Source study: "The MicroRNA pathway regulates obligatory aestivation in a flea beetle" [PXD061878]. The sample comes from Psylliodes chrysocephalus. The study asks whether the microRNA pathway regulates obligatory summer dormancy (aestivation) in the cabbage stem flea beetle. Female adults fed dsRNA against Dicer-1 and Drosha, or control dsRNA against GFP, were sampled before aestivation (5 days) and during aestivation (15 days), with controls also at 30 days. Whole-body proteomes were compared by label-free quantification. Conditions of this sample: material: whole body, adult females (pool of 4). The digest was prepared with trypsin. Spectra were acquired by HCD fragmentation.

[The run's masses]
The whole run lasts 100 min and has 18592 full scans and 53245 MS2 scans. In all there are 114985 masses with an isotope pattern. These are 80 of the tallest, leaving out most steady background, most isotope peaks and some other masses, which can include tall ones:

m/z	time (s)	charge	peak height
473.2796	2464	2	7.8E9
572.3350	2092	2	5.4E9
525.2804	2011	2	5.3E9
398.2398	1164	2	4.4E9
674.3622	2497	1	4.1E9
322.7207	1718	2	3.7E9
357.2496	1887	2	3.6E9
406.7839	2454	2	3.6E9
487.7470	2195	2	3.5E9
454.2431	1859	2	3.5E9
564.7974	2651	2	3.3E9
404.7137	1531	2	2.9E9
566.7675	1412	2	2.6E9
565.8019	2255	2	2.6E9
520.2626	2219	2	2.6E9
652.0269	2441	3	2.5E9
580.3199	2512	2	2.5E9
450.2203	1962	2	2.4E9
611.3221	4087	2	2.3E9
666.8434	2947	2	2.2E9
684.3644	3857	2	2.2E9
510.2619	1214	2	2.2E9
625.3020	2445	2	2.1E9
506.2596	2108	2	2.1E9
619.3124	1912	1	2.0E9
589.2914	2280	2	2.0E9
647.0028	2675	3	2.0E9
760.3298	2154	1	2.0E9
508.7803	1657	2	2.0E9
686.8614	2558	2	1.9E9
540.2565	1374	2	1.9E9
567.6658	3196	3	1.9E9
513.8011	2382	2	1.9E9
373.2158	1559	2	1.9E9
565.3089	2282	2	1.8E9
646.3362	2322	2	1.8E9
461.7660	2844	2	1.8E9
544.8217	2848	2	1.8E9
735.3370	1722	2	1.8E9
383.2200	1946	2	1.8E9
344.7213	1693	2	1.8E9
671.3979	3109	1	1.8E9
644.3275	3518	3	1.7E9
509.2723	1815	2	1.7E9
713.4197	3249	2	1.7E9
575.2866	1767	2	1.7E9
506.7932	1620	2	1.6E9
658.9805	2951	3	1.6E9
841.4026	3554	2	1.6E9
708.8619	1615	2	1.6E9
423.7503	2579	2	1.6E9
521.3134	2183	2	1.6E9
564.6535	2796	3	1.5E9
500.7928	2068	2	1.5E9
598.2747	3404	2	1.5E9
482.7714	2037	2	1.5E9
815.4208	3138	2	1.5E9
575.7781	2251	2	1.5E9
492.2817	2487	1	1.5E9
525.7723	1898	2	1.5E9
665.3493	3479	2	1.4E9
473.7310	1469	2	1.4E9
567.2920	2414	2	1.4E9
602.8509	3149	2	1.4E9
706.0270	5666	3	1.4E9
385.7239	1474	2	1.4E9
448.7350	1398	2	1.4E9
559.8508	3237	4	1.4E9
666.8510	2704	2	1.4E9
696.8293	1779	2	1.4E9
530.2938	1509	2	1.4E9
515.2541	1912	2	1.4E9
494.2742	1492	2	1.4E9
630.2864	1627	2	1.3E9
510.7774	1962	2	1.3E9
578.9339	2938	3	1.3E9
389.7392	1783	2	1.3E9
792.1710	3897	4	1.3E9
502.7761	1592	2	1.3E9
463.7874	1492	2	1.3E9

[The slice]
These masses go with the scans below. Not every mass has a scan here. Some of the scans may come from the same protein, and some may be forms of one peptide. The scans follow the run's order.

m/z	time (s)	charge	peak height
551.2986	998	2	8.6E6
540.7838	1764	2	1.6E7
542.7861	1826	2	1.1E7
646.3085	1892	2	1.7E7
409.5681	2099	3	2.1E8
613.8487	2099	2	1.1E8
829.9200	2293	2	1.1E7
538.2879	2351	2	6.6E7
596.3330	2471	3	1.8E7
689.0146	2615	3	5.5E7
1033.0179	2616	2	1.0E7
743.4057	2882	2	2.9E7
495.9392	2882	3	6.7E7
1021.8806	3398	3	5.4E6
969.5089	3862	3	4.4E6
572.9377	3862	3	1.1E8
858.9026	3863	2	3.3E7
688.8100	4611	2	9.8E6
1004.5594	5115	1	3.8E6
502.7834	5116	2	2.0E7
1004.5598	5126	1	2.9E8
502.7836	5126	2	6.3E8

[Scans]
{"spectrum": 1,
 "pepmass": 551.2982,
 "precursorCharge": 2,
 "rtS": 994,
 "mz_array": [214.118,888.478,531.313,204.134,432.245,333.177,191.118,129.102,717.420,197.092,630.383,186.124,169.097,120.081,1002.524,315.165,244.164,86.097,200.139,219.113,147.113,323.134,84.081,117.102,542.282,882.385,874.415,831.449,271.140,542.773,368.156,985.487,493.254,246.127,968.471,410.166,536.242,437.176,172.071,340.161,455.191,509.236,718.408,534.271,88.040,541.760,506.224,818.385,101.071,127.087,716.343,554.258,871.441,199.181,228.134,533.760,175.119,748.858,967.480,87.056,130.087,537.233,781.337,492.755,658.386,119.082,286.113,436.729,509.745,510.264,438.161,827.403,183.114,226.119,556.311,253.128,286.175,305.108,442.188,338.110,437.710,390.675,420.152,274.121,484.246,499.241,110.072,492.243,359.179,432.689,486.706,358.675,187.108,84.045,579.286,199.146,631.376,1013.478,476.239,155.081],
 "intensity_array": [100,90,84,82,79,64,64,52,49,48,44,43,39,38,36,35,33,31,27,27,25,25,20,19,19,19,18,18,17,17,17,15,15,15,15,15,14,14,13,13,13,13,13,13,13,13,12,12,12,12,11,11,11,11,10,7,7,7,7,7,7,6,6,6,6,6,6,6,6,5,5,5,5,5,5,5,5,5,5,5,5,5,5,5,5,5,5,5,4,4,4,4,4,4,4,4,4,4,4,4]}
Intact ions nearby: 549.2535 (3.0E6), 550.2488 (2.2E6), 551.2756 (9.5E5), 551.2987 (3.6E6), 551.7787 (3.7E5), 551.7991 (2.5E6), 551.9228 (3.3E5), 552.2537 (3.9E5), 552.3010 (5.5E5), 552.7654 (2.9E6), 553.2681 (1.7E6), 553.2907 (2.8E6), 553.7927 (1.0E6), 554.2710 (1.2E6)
Peaks accounted for:
214.118	b2
888.478	y9
531.313	y5
204.134	y2
432.245	y4
333.177	y3
129.102	y1-H2O
717.420	y7
197.092	b2-NH3
630.383	y6
186.124	a2
1002.524	y10
315.165	y3-H2O
147.113	y1
84.081	Imm-K-NH3
831.449	y8
271.140	b3
368.156	b4-NH3
985.487	y10-NH3
493.254	y10-NH3 2+
172.071	int(NG)
455.191	b5-NH3
554.258	b6-NH3
87.056	Imm-N
130.087	y1-NH3
492.755	y10-H2O 2+
286.113	int(NGN)
253.128	b3-H2O
286.175	int(SVV)
187.108	y2-NH3
84.045	Imm-E-H2O
199.146	int(VV)
Peptide matches: {"VNGNSVVVEGK": "99%"}
From: SHSP domain-containing protein (PSYICH_LOCUS8704, A0A9P0GCU5)

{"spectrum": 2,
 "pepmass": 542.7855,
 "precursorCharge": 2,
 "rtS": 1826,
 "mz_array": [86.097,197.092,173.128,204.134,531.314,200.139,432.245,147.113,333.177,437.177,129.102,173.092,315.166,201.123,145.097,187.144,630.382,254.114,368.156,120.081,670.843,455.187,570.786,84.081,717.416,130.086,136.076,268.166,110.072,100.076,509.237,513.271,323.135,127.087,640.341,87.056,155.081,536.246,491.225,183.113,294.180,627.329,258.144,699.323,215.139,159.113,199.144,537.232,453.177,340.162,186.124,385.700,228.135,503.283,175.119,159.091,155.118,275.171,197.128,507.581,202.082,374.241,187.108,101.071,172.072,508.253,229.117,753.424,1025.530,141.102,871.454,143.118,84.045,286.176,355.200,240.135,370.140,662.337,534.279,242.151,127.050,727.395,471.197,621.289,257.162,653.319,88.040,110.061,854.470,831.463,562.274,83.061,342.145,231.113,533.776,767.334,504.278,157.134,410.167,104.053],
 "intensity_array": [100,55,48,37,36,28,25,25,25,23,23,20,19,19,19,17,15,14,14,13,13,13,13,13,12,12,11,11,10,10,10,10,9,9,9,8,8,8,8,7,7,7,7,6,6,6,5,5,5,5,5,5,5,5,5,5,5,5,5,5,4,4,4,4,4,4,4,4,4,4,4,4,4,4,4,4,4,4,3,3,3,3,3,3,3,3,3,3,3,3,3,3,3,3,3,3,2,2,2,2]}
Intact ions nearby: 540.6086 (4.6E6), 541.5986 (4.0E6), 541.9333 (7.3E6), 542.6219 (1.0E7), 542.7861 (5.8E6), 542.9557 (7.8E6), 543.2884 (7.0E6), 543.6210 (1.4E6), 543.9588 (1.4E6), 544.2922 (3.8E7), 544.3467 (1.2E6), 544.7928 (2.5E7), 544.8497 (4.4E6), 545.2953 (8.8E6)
Against scan 1, this peptide measures about 17.03 Da lighter. The peaks in common include scan 1's y1, y2, y3, y4, y5, y6, y7 and y8. Shifted by that mass: that scan's b2 to 197.092, b3 to 254.114.
Peaks accounted for:
197.092	b2
204.134	y2
531.314	y5
432.245	y4
147.113	y1
333.177	y3
437.177	b5-H2O
129.102	y1-H2O
315.166	y3-H2O
630.382	y6
254.114	b3
368.156	b4
455.187	b5
84.081	Imm-K-NH3
717.416	y7
130.086	y1-NH3
268.166	int(SVV-H2O)
87.056	Imm-N
536.246	b6-H2O
537.232	b6-NH3
340.162	a4
186.124	y2-H2O
187.108	y2-NH3
871.454	y9-NH3
84.045	Imm-E-H2O
286.176	int(SVV)
534.279	p-H2O 2+ 13C
653.319	b7
831.463	y8
533.776	p-H2O 2+
Peptide matches: {"VN(-nh3)GNSVVVEGK": "75%", "something unlisted": "25%"}
From: SHSP domain-containing protein (PSYICH_LOCUS8704, A0A9P0GCU5), if the peptide is right

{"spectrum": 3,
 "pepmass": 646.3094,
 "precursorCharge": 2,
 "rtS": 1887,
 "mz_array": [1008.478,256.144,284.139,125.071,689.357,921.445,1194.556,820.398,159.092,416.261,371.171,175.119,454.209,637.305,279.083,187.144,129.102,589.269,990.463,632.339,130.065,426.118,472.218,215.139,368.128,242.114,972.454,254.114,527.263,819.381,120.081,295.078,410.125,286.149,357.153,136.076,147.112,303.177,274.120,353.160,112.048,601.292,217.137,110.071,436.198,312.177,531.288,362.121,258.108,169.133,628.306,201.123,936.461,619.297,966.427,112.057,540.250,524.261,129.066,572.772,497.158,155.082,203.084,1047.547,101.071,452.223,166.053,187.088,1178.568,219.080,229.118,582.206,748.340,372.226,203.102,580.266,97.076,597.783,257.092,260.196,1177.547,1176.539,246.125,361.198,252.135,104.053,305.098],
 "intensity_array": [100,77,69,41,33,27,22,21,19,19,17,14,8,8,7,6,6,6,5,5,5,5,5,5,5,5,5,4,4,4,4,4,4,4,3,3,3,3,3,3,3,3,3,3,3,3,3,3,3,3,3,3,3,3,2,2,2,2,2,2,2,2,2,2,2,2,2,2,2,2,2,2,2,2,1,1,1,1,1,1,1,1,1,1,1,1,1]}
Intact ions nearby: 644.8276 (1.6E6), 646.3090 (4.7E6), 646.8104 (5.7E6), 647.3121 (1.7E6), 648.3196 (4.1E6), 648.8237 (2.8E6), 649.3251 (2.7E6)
Peaks accounted for:
1008.478	y9
256.144	a2
284.139	b2
689.357	y6
921.445	y8
1194.556	y10
820.398	y7
159.092	Imm-W
416.261	y3
371.171	b3
175.119	y1
454.209	b4-H2O
637.305	p-H2O 2+
589.269	y10-NH3 2+
990.463	y9-H2O
632.339	y5
472.218	b4
286.149	y2-NH3
303.177	y2
274.120	int(WS)
353.160	b3-H2O
531.288	y4
201.123	int(DI-CO)
101.071	Imm-Q
452.223	y8-H2O 2+
229.118	int(DI)
597.783	y10 2+
1177.547	y10-H2O 13C
1176.539	y10-H2O
246.125	int(WS-CO)
104.053	Imm-M
Peptide matches: {"PWSTMGTDIQR": "99%"}
From: SHSP domain-containing protein (PSYICH_LOCUS8704, A0A9P0GCU5)

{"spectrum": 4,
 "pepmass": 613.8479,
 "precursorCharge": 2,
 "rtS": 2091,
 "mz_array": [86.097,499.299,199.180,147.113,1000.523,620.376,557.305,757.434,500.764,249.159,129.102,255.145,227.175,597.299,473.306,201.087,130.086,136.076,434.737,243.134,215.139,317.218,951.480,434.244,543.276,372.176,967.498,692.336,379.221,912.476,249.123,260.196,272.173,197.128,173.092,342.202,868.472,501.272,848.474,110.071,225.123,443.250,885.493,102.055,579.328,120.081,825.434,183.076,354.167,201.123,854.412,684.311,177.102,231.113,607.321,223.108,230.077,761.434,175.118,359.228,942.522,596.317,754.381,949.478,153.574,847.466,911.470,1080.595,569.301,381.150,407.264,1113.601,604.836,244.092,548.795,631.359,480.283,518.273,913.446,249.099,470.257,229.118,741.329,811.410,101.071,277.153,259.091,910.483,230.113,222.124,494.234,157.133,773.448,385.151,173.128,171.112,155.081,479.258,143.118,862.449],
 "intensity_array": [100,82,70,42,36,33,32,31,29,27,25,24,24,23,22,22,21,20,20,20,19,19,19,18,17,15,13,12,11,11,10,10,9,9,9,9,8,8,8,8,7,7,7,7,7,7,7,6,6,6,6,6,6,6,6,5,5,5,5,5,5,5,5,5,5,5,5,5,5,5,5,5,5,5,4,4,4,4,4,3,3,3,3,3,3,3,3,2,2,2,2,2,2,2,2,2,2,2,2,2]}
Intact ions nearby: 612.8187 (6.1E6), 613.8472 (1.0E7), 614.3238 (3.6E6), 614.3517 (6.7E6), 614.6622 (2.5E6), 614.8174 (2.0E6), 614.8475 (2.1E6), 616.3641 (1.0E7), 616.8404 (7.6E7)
Peaks accounted for:
86.097	Imm-L/I
199.180	a2
147.113	y1
1000.523	y9
620.376	y6
557.305	y10 2+
757.434	y7
500.764	y9 2+
129.102	y1-H2O
227.175	b2
473.306	y5
130.086	y1-NH3
434.737	y8-NH3 2+
317.218	y3
967.498	b9
379.221	y7 2+
260.196	y2
342.202	b3
868.472	y8-NH3
110.071	Imm-H
443.250	y8 2+
885.493	y8
579.328	a5
120.081	Imm-F
201.123	int(LD-CO)
607.321	b5
754.381	b6
381.150	int(DQH)
1113.601	y10
604.836	p-H2O 2+
244.092	int(DQ)
548.795	y10-NH3 2+
470.257	b4
229.118	int(LD)
811.410	b7
101.071	Imm-Q
910.483	b8
494.234	int(LDQH)
171.112	int(GL)
143.118	int(GL-CO)
Peptide matches: {"LLDQHFGVGLK": "99%"}
From: SHSP domain-containing protein (PSYICH_LOCUS8704, A0A9P0GCU5)

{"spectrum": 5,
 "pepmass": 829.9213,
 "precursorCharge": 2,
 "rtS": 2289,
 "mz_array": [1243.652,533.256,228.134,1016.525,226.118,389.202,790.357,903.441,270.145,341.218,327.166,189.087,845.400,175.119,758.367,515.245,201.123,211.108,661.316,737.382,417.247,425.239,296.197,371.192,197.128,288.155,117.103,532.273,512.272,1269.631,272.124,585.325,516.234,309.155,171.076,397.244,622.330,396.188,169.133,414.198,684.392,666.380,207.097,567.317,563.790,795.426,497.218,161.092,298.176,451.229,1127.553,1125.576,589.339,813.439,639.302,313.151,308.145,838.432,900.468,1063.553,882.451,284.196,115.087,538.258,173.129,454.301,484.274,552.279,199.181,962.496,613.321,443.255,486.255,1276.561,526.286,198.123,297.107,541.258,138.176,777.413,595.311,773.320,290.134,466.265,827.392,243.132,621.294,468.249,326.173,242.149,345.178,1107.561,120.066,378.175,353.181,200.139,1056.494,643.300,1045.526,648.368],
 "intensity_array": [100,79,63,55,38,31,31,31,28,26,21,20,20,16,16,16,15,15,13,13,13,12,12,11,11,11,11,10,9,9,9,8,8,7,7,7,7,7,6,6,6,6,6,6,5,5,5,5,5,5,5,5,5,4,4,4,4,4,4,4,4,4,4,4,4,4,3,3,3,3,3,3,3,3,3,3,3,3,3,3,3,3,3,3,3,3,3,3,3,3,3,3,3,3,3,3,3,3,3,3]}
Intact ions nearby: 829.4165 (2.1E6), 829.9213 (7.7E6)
Peaks accounted for:
533.256	y5
389.202	b4
270.145	b3-H2O
327.166	int(PQT)
189.087	b2
845.400	y8
758.367	y7
515.245	y5-H2O
661.316	y6
425.239	int(PVVE)
296.197	int(PVV)
371.192	b4-H2O
288.155	b3
512.272	int(PVVES)
1269.631	y12
585.325	b6
516.234	y5-NH3
309.155	int(PQT-H2O)
171.076	b2-H2O
397.244	int(VTPV)
414.198	int(PQTS)
684.392	b7
666.380	b7-H2O
207.097	y2
567.317	b6-H2O
795.426	b8-H2O
161.092	a2
298.176	int(VTP)
451.229	int(PQPQ)
1125.576	b11
813.439	b8
313.151	int(SPQ)
308.145	y3
900.468	b9
882.451	b9-H2O
552.279	int(PQPQT)
486.255	b5
290.134	y3-H2O
827.392	y8-H2O
468.249	b5-H2O
1107.561	b11-H2O
120.066	y1
643.300	y6-H2O
Peptide matches: {"STVTPVVESPQPQTST at M+1": "99%"}
From: SHSP domain-containing protein (PSYICH_LOCUS8704, A0A9P0GCU5)

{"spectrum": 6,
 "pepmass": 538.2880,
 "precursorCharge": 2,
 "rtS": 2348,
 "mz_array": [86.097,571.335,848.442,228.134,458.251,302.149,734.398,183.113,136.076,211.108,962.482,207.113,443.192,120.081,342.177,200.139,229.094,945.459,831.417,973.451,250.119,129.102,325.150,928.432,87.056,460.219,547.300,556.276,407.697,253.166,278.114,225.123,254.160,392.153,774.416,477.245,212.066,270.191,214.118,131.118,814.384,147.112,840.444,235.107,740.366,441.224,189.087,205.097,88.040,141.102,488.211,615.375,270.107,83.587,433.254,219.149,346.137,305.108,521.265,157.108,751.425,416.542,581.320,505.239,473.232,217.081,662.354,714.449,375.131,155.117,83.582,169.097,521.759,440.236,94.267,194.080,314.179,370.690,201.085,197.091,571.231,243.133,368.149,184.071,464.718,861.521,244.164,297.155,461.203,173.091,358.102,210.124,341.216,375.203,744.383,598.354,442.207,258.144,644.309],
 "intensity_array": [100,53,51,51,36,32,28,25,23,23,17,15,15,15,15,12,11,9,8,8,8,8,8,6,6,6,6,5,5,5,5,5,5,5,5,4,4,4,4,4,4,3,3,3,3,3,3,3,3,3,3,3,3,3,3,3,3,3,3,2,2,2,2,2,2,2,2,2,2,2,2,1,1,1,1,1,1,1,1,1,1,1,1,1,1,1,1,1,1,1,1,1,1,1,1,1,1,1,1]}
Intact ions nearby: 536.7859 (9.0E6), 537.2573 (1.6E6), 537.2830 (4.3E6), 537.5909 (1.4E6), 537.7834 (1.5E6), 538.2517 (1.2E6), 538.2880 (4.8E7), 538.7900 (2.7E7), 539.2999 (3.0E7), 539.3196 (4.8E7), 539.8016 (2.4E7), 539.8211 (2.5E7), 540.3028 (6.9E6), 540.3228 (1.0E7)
Peaks accounted for:
86.097	Imm-L/I
571.335	y4
848.442	y6
228.134	b2
458.251	y3
302.149	y2
734.398	y5
136.076	Imm-Y
211.108	b2-NH3
962.482	y7
342.177	b3
200.139	a2
229.094	int(NN)
945.459	y7-NH3
831.417	y6-NH3
250.119	int(NY-CO)
325.150	b3-NH3
87.056	Imm-N
547.300	int(NYIR)
278.114	int(NY)
254.160	int(RP)
392.153	int(NNY)
477.245	a4
270.191	int(IR)
441.224	y3-NH3
205.097	y1
488.211	b4-NH3
433.254	int(YIR)
505.239	b4
473.232	y7-NH3 2+
314.179	a3
210.124	b2-H2O
Peptide matches: {"LNNYIRPW": "99%"}
From: SHSP domain-containing protein (PSYICH_LOCUS8704, A0A9P0GCU5)

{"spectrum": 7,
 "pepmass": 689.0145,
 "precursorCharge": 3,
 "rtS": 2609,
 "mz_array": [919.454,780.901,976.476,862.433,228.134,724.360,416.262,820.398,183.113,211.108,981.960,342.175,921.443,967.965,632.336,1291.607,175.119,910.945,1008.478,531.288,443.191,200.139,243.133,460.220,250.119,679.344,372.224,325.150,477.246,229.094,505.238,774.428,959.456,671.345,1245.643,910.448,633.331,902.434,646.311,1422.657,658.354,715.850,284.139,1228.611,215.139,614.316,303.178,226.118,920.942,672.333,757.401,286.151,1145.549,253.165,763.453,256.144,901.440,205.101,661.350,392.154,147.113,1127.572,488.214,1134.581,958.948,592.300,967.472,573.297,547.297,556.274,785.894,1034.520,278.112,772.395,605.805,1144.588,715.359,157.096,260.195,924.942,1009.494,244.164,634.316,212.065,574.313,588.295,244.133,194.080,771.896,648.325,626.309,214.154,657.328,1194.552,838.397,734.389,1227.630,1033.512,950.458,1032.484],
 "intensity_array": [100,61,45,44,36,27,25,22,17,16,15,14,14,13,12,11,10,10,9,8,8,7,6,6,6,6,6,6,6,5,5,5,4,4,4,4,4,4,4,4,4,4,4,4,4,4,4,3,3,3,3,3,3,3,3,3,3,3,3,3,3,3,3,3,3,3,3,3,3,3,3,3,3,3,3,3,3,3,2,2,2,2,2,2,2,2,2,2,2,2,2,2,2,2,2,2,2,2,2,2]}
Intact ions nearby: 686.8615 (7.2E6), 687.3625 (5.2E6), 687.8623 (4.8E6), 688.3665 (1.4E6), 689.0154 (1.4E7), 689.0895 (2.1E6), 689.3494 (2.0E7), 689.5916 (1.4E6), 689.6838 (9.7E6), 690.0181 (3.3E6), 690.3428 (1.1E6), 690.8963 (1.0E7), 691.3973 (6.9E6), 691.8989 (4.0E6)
Relative to scan 3, this peptide measures about 773.42 Da heavier. Shared peaks include scan 3's y2, y3, y4, y5, y7, y8, y9 and y10. Shifted by that mass: scan 3's b3 to 1144.588 (b9 here), b4 to 1245.643 (b10 here).
Peaks accounted for:
919.454	y15 2+
780.901	y13 2+
976.476	y16 2+
862.433	y14 2+
228.134	b2
724.360	y12 2+
416.262	y3
820.398	y7
211.108	b2-NH3
342.175	b3
921.443	y8
967.965	y16-NH3 2+
632.336	y5
1291.607	y11
175.119	y1
910.945	y15-NH3 2+
1008.478	y9
531.288	y4
200.139	a2
250.119	int(NY-CO)
325.150	b3-NH3
477.246	a4
229.094	int(NN)
505.238	b4
774.428	b6
671.345	y6-H2O
1245.643	b10
910.448	y15-H2O 2+
646.311	y11 2+
715.850	y12-NH3 2+
284.139	int(PW)
1228.611	b10-NH3
303.178	y2
672.333	y6-NH3
757.401	b6-NH3
286.151	y2-NH3
256.144	int(PW-CO)
392.154	int(NNY)
1127.572	b9-NH3
488.214	b4-NH3
967.472	y16-H2O 2+
547.297	int(NYIR)
278.112	int(NY)
772.395	y13-NH3 2+
1144.588	b9
715.359	y12-H2O 2+
771.896	y13-H2O 2+
1194.552	y10
1227.630	b10-H2O
Peptide matches: {"LNNYIRPWSTMGTDIQR": "99%"}
From: SHSP domain-containing protein (PSYICH_LOCUS8704, A0A9P0GCU5)

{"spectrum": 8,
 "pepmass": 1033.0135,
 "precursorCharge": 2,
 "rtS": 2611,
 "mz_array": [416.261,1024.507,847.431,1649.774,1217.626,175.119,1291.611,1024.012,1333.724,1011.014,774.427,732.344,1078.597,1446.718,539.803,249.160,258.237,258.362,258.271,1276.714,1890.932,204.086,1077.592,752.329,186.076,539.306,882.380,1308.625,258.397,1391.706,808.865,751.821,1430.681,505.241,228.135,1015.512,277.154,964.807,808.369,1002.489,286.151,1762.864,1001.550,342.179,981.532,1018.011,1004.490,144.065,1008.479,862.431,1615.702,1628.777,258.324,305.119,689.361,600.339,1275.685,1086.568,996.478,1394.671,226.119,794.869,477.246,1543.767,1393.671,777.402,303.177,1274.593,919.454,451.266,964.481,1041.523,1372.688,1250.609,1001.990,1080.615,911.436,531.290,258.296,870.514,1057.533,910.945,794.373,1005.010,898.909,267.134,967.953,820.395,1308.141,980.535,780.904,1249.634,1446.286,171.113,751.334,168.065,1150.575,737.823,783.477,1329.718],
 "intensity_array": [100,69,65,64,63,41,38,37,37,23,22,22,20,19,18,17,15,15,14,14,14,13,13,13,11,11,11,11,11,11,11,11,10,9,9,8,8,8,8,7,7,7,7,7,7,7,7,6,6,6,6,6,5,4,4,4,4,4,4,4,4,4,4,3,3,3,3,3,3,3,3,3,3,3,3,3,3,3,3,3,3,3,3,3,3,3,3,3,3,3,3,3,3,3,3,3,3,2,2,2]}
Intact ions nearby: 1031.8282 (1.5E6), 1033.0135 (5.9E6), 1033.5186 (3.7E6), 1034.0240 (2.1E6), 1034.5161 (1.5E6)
The same neutral mass as scan 7, in a different charge state and at about the same time. Recurring here: that scan's y3, y4, y7, y9, y11, y13 2+, y14 2+ and y15 2+.
Peaks accounted for:
416.261	y3
1024.507	p-NH3 2+
1649.774	b14
175.119	y1
1291.611	y11
1024.012	p-H2O 2+
774.427	b6
249.160	int(YI-CO)
1890.932	b16
1430.681	y12-NH3
505.241	b4
228.135	b2
277.154	int(YI)
286.151	y2-NH3
1762.864	b15
342.179	b3
1008.479	y9
862.431	y14 2+
689.361	y6
477.246	a4
1543.767	y13-NH3
303.177	y2
1274.593	y11-NH3
919.454	y15 2+
531.290	y4
910.945	y15-NH3 2+
967.953	y16-NH3 2+
820.395	y7
780.904	y13 2+
Peptide matches: {"LNNYIRPWSTMGTDIQR": "99%"}
From: SHSP domain-containing protein (PSYICH_LOCUS8704, A0A9P0GCU5)

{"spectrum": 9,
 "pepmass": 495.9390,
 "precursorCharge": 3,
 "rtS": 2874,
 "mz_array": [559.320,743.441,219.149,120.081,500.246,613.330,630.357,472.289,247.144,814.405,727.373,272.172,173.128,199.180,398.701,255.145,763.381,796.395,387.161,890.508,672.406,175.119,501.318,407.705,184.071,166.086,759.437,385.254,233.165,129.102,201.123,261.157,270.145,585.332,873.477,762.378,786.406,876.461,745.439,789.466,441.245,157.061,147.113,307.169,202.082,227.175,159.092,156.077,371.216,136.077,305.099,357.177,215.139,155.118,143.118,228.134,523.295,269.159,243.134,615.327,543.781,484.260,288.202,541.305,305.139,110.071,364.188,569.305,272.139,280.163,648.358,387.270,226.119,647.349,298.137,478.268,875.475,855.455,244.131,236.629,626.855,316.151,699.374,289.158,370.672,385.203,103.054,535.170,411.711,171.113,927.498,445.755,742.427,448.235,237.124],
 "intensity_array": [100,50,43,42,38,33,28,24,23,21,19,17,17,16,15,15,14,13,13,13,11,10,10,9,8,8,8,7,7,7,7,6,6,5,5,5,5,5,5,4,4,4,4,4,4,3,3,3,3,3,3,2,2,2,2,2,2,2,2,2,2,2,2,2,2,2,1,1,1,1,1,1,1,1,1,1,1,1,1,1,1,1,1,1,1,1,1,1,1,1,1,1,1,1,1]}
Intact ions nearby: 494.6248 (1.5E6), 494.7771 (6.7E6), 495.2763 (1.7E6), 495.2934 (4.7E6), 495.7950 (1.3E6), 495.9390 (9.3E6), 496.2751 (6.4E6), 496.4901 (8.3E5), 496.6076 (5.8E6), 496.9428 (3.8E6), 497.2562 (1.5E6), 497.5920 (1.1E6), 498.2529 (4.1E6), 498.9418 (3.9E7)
Peaks accounted for:
559.320	y5
500.246	b4
613.330	b5
472.289	y4
814.405	b7
727.373	b6
272.172	y2
173.128	int(SL-CO)
199.180	int(LL-CO)
398.701	b7-H2O 2+
255.145	y2-NH3
796.395	b7-H2O
387.161	b3
672.406	y6
175.119	y1
407.705	b7 2+
184.071	int(NS-H2O)
759.437	y7
385.254	y3
201.123	int(SL)
585.332	a5
873.477	y8
786.406	a7
307.169	b5 2+
202.082	int(NS)
227.175	int(LL)
371.216	y7-H2O 2+
228.134	y4-NH3 2+
541.305	y5-H2O
364.188	b6 2+
272.139	b2
280.163	y5 2+
647.349	b12-H2O 2+
699.374	a6
927.498	b8
Peptide matches: {"RDDLLNSLSSIPR": "99%"}
From: SHSP domain-containing protein (PSYICH_LOCUS8704, A0A9P0GCU5)
Likely interfering peptide: VFLENVIR [z=2] - b2 247.144, y2 288.202, y3 387.270, y5 630.357, y6 743.441, y7 890.508

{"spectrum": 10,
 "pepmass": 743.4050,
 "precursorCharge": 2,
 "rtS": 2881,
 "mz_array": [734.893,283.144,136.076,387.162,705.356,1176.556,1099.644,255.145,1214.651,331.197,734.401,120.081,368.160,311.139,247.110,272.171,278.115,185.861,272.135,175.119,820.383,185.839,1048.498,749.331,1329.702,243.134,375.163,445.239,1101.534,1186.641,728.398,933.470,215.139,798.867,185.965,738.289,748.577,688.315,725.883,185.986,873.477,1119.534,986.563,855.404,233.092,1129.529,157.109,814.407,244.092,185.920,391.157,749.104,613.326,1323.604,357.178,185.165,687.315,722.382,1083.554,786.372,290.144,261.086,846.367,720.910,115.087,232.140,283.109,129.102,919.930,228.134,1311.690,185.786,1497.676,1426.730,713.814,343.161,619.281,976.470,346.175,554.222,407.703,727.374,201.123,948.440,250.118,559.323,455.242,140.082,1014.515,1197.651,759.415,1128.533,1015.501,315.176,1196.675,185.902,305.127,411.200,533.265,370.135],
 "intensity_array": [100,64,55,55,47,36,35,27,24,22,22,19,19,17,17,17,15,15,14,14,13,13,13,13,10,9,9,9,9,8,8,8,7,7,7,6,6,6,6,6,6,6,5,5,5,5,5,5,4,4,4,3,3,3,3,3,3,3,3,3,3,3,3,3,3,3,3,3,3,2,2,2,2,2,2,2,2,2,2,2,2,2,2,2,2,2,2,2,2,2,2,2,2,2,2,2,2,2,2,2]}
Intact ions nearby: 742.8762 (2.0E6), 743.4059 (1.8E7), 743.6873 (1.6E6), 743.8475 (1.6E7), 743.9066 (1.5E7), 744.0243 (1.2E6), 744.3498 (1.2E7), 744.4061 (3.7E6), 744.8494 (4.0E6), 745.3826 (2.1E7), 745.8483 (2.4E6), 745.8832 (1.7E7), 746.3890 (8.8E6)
The same neutral mass as scan 9, at another charge and at about the same time. Shared peaks include that scan's b5, b6, b7, b7 2+, y1, y2, y5 and y8.
Peaks accounted for:
734.893	p-NH3 2+
387.162	b3
1099.644	y10
255.145	y2-NH3
1214.651	b11
734.401	p-H2O 2+
272.171	y2
272.135	b2
175.119	y1
1329.702	y12
1186.641	a11
873.477	y8
986.563	y9
157.109	y1-H2O
814.407	b7
613.326	b5
1083.554	b10-H2O
1311.690	b12
407.703	b7 2+
727.374	b6
559.323	y5
455.242	b8-H2O 2+
1014.515	b9
1197.651	y11-NH3
1196.675	y11-H2O
370.135	b3-NH3
Peptide matches: {"RDDLLNSLSSIPR": "99%"}
From: SHSP domain-containing protein (PSYICH_LOCUS8704, A0A9P0GCU5)

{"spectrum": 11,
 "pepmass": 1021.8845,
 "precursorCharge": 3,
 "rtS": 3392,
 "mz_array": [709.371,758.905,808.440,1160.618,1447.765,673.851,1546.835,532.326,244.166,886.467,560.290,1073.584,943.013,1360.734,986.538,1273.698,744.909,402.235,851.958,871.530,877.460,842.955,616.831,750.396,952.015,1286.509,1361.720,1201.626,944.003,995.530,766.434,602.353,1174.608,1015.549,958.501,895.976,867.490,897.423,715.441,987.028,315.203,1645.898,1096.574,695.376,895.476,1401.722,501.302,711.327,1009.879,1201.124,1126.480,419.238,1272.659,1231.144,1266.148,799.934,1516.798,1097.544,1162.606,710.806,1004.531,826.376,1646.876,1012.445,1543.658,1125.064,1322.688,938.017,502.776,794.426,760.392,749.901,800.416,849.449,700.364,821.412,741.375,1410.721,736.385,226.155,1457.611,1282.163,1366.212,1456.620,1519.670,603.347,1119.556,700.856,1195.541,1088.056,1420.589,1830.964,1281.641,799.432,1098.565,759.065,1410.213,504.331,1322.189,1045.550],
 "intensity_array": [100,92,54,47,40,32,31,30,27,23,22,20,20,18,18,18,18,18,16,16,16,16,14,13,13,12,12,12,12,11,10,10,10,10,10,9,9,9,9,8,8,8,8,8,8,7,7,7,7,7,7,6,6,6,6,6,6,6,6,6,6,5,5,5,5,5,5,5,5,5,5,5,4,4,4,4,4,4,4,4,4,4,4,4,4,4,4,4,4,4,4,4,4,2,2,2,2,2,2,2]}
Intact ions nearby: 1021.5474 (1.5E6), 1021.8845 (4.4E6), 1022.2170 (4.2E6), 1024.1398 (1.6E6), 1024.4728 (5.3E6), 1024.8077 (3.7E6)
Peaks accounted for:
709.371	b12 2+
758.905	b13 2+
808.440	b14 2+
1160.618	y12
1447.765	y15
673.851	b11 2+
1546.835	y16
532.326	b4
244.166	y2
886.467	b16-H2O 2+
560.290	b9 2+
1073.584	y11
943.013	b17-H2O 2+
1360.734	y14
986.538	y10
1273.698	y13
402.235	y4
851.958	b15 2+
871.530	y9
842.955	b15-H2O 2+
616.831	b10 2+
750.396	b13-NH3 2+
952.015	b17 2+
995.530	b18 2+
766.434	b6
602.353	y6
1174.608	b22 2+
1015.549	p-H2O 3+
895.976	b16 2+ 13C
867.490	b7
715.441	y7
987.028	b18-NH3 2+
315.203	y3
1645.898	y17
1096.574	b20 2+
895.476	b16 2+
1401.722	b27-NH3 2+
501.302	y5
419.238	b3
1272.659	b24-H2O 2+
1231.144	b23 2+
1266.148	y25 2+
799.934	b14-NH3 2+
1516.798	b13
1004.531	b8
1125.064	b21 2+
1322.688	y26 2+
502.776	b8 2+
749.901	b13-H2O 2+
700.364	b12-H2O 2+
226.155	y2-H2O
1366.212	b26-NH3 2+
1119.556	b9
700.856	b12-NH3 2+
1088.056	b20-NH3 2+
1830.964	y19
799.432	b14-H2O 2+
1098.565	y22 2+
504.331	a4
1322.189	b25-H2O 2+
Peptide matches: {"RYVLPHTHDLNAVVSSLSSDGVLTVSAPK at M+1": "99%"}
From: SHSP domain-containing protein (PSYICH_LOCUS8704, A0A9P0GCU5)

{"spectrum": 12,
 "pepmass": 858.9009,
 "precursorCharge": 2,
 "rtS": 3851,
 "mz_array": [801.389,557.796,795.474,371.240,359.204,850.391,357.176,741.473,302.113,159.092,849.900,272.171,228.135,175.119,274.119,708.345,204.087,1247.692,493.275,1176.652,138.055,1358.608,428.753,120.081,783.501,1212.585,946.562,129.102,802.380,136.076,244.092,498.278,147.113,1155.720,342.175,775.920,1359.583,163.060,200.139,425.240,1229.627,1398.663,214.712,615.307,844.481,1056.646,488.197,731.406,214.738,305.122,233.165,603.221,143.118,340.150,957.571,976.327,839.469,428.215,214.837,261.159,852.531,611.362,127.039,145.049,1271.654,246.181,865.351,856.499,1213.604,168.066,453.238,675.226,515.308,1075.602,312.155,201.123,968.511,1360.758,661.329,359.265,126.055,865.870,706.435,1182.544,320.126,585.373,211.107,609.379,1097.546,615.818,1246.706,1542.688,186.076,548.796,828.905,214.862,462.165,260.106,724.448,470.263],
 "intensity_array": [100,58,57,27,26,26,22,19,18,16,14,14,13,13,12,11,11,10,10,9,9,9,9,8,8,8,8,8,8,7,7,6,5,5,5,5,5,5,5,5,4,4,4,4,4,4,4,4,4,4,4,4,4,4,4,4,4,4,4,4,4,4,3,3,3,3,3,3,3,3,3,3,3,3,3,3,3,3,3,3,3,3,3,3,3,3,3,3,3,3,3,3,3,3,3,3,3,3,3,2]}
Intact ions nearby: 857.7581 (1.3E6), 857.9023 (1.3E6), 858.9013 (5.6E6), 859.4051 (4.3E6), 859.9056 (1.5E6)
Peaks accounted for:
801.389	y12 2+
557.796	y9 2+
371.240	y6 2+
359.204	y3
850.391	p-NH3 2+
741.473	y6
302.113	b2
159.092	Imm-W
849.900	p-H2O 2+
175.119	y1
274.119	a2
708.345	y11 2+
493.275	y8 2+
1358.608	b10
428.753	y7 2+
1212.585	y10-NH3
498.278	y4-NH3
342.175	y3-NH3
1398.663	y11-NH3
615.307	y10 2+
488.197	b3
603.221	b4
976.327	b7
839.469	y7-NH3
611.362	y5-NH3
856.499	y7
515.308	y4
968.511	y8-NH3
1097.546	y9-NH3
1542.688	b12
548.796	y9-H2O 2+
724.448	y6-NH3
Peptide matches: {"DWWDEEDLLRPSR": "99%"}
From: SHSP domain-containing protein (PSYICH_LOCUS8704, A0A9P0GCU5)

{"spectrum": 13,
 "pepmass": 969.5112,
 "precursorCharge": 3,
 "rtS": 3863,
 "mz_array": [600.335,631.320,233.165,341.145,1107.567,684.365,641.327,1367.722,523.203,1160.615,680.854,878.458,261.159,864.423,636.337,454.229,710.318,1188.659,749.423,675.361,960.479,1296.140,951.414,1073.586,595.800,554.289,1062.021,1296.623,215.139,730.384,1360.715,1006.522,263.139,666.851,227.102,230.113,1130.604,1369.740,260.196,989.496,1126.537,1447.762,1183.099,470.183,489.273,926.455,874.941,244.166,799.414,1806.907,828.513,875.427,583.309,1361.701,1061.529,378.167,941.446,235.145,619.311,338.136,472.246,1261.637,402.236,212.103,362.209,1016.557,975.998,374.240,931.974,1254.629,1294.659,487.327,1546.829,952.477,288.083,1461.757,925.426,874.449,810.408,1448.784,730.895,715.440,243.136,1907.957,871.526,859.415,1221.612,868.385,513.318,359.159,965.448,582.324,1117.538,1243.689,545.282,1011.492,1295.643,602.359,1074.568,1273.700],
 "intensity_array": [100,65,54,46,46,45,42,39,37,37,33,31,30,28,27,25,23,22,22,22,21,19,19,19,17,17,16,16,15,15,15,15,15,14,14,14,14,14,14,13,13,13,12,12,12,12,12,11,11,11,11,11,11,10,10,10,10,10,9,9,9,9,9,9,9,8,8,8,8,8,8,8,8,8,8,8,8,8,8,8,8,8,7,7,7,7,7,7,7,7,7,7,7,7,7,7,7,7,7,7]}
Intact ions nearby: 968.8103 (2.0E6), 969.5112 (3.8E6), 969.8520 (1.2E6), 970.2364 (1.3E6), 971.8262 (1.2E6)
Peaks accounted for:
631.320	b11 2+
1160.615	y12
680.854	b12 2+
1073.586	y11
595.800	b10 2+
730.384	b13 2+
1360.715	b12
263.139	b2
1447.762	y15
244.166	y2
235.145	a2
1261.637	b11
402.236	y4
952.477	b18-NH3 2+
715.440	y7
871.526	y9
602.359	y6
1273.700	y13
Peptide matches: {"YVLPHTHDLNAVVSSLSSDGVLTVSAPK": "99%"}
From: SHSP domain-containing protein (PSYICH_LOCUS8704, A0A9P0GCU5)

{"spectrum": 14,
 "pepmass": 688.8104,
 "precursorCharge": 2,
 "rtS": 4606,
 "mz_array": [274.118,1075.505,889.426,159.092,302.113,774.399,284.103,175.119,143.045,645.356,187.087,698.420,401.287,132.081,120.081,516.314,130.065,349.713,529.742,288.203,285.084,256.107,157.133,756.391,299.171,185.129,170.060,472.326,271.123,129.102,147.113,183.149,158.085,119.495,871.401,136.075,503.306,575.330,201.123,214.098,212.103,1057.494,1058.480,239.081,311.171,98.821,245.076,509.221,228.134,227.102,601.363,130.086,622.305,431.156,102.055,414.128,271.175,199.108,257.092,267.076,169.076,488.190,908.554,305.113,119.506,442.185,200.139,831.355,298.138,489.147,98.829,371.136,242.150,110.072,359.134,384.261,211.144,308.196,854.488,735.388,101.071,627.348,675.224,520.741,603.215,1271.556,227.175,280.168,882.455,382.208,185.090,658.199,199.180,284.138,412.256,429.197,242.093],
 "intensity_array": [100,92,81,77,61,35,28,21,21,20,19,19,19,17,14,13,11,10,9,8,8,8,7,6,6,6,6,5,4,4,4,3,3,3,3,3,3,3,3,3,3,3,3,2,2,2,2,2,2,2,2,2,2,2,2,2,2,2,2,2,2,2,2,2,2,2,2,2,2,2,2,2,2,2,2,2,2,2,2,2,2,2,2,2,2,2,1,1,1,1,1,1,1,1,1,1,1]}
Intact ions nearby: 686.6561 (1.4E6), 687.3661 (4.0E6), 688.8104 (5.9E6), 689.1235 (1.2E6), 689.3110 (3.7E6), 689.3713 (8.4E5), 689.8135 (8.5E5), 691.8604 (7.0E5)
Compared with scan 12, this peptide measures about 340.18 Da lighter. Shared peaks include that scan's b2, b3, b4 and y1. Shifted by that mass: scan 12's y6 to 401.287 (y3 here), y7 to 516.314 (y4 here).
Peaks accounted for:
274.118	a2
1075.505	y8
889.426	y7
159.092	Imm-W
302.113	b2
774.399	y6
284.103	b2-H2O
175.119	y1
645.356	y5
401.287	y3
516.314	y4
529.742	y8-NH3 2+
288.203	y2
756.391	y6-H2O
1057.494	y8-H2O
1058.480	y8-NH3
245.076	int(DE)
431.156	int(WDE)
102.055	Imm-E
271.175	y2-NH3
488.190	b3
489.147	int(DEED)
384.261	y3-NH3
627.348	y5-H2O
603.215	b4
227.175	int(LL)
199.180	int(LL-CO)
Peptide matches: {"DWWDEEDLLR": "99%"}
From: SHSP domain-containing protein (PSYICH_LOCUS8704, A0A9P0GCU5)

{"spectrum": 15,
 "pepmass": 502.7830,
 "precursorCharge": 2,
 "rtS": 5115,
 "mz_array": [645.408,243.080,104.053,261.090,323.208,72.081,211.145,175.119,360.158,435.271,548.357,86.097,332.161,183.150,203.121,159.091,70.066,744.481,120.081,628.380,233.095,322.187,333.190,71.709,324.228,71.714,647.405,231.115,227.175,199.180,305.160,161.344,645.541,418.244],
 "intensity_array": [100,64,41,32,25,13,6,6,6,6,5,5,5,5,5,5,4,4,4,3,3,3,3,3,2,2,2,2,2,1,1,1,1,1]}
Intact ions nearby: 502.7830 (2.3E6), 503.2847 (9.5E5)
Peaks accounted for:
645.408	y5
243.080	b2-H2O
104.053	Imm-M
261.090	b2
323.208	y5 2+
72.081	Imm-V
211.145	int(PL)
175.119	y1
360.158	b3
435.271	y3
548.357	y4
86.097	Imm-L/I
332.161	a3
183.150	int(PL-CO)
203.121	int(MV-CO)
70.066	Imm-P
744.481	y6
120.081	Imm-F
628.380	y5-NH3
233.095	a2
322.187	y2
324.228	int(PLL)
231.115	int(MV)
227.175	int(LL)
199.180	int(LL-CO)
305.160	y2-NH3
418.244	y3-NH3
Peptide matches: {"(ac)-SMVPLLFR": "99%"}
From: SHSP domain-containing protein (PSYICH_LOCUS8704, A0A9P0GCU5)

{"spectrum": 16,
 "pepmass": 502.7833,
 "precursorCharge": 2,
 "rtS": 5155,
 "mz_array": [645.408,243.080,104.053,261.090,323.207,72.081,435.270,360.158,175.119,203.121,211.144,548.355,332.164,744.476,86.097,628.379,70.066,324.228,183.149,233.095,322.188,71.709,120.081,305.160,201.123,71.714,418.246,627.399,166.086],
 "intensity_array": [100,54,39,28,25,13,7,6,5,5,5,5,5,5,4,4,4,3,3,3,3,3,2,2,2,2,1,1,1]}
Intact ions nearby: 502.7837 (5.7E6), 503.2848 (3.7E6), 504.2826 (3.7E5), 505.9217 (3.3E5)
The same precursor as scan 15. Shared peaks include that scan's b3, y1, y2, y3, y4, y5, y5 2+ and y6.
Peaks accounted for:
645.408	y5
243.080	b2-H2O
104.053	Imm-M
261.090	b2
323.207	y5 2+
72.081	Imm-V
435.270	y3
360.158	b3
175.119	y1
211.144	int(PL)
548.355	y4
332.164	a3
744.476	y6
86.097	Imm-L/I
628.379	y5-NH3
70.066	Imm-P
324.228	int(PLL)
183.149	int(PL-CO)
233.095	a2
322.188	y2
120.081	Imm-F
305.160	y2-NH3
418.246	y3-NH3
Peptide matches: {"(ac)-SMVPLLFR": "99%"}
From: SHSP domain-containing protein (PSYICH_LOCUS8704, A0A9P0GCU5)

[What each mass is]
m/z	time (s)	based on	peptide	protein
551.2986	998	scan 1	VNGNSVVVEGK	SHSP domain-containing protein (A0A9P0GCU5)
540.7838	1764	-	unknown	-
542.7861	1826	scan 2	VN(-nh3)GNSVVVEGK (uncertain)	SHSP domain-containing protein (A0A9P0GCU5), if the peptide is right
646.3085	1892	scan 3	PWSTMGTDIQR	SHSP domain-containing protein (A0A9P0GCU5)
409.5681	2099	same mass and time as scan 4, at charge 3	LLDQHFGVGLK	SHSP domain-containing protein (A0A9P0GCU5)
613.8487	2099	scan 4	LLDQHFGVGLK	SHSP domain-containing protein (A0A9P0GCU5)
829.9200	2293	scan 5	STVTPVVESPQPQTST at M+1	SHSP domain-containing protein (A0A9P0GCU5)
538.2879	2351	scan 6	LNNYIRPW	SHSP domain-containing protein (A0A9P0GCU5)
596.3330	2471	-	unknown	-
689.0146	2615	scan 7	LNNYIRPWSTMGTDIQR	SHSP domain-containing protein (A0A9P0GCU5)
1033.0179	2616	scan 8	LNNYIRPWSTMGTDIQR	SHSP domain-containing protein (A0A9P0GCU5)
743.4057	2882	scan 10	RDDLLNSLSSIPR	SHSP domain-containing protein (A0A9P0GCU5)
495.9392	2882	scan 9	RDDLLNSLSSIPR	SHSP domain-containing protein (A0A9P0GCU5)
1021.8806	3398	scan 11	RYVLPHTHDLNAVVSSLSSDGVLTVSAPK at M+1	SHSP domain-containing protein (A0A9P0GCU5)
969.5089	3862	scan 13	YVLPHTHDLNAVVSSLSSDGVLTVSAPK	SHSP domain-containing protein (A0A9P0GCU5)
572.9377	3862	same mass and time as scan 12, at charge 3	DWWDEEDLLRPSR	SHSP domain-containing protein (A0A9P0GCU5)
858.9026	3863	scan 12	DWWDEEDLLRPSR	SHSP domain-containing protein (A0A9P0GCU5)
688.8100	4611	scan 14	DWWDEEDLLR	SHSP domain-containing protein (A0A9P0GCU5)
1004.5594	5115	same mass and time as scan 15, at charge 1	(ac)-SMVPLLFR	SHSP domain-containing protein (A0A9P0GCU5)
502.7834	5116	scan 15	(ac)-SMVPLLFR	SHSP domain-containing protein (A0A9P0GCU5)
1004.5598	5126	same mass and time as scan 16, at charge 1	(ac)-SMVPLLFR	SHSP domain-containing protein (A0A9P0GCU5)
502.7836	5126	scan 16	(ac)-SMVPLLFR	SHSP domain-containing protein (A0A9P0GCU5)

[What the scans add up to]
- Scans 1, 3, 4, 5, 6, 7, 8, 9, 10, 11, 12, 13, 14, 15 and 16: 12 peptides of SHSP domain-containing protein (PSYICH_LOCUS8704, A0A9P0GCU5). These scans cover residues 2-46, 50-66, 98-108, 126-154 and 176-191 of its 191 residues. Scan 2 may belong here too.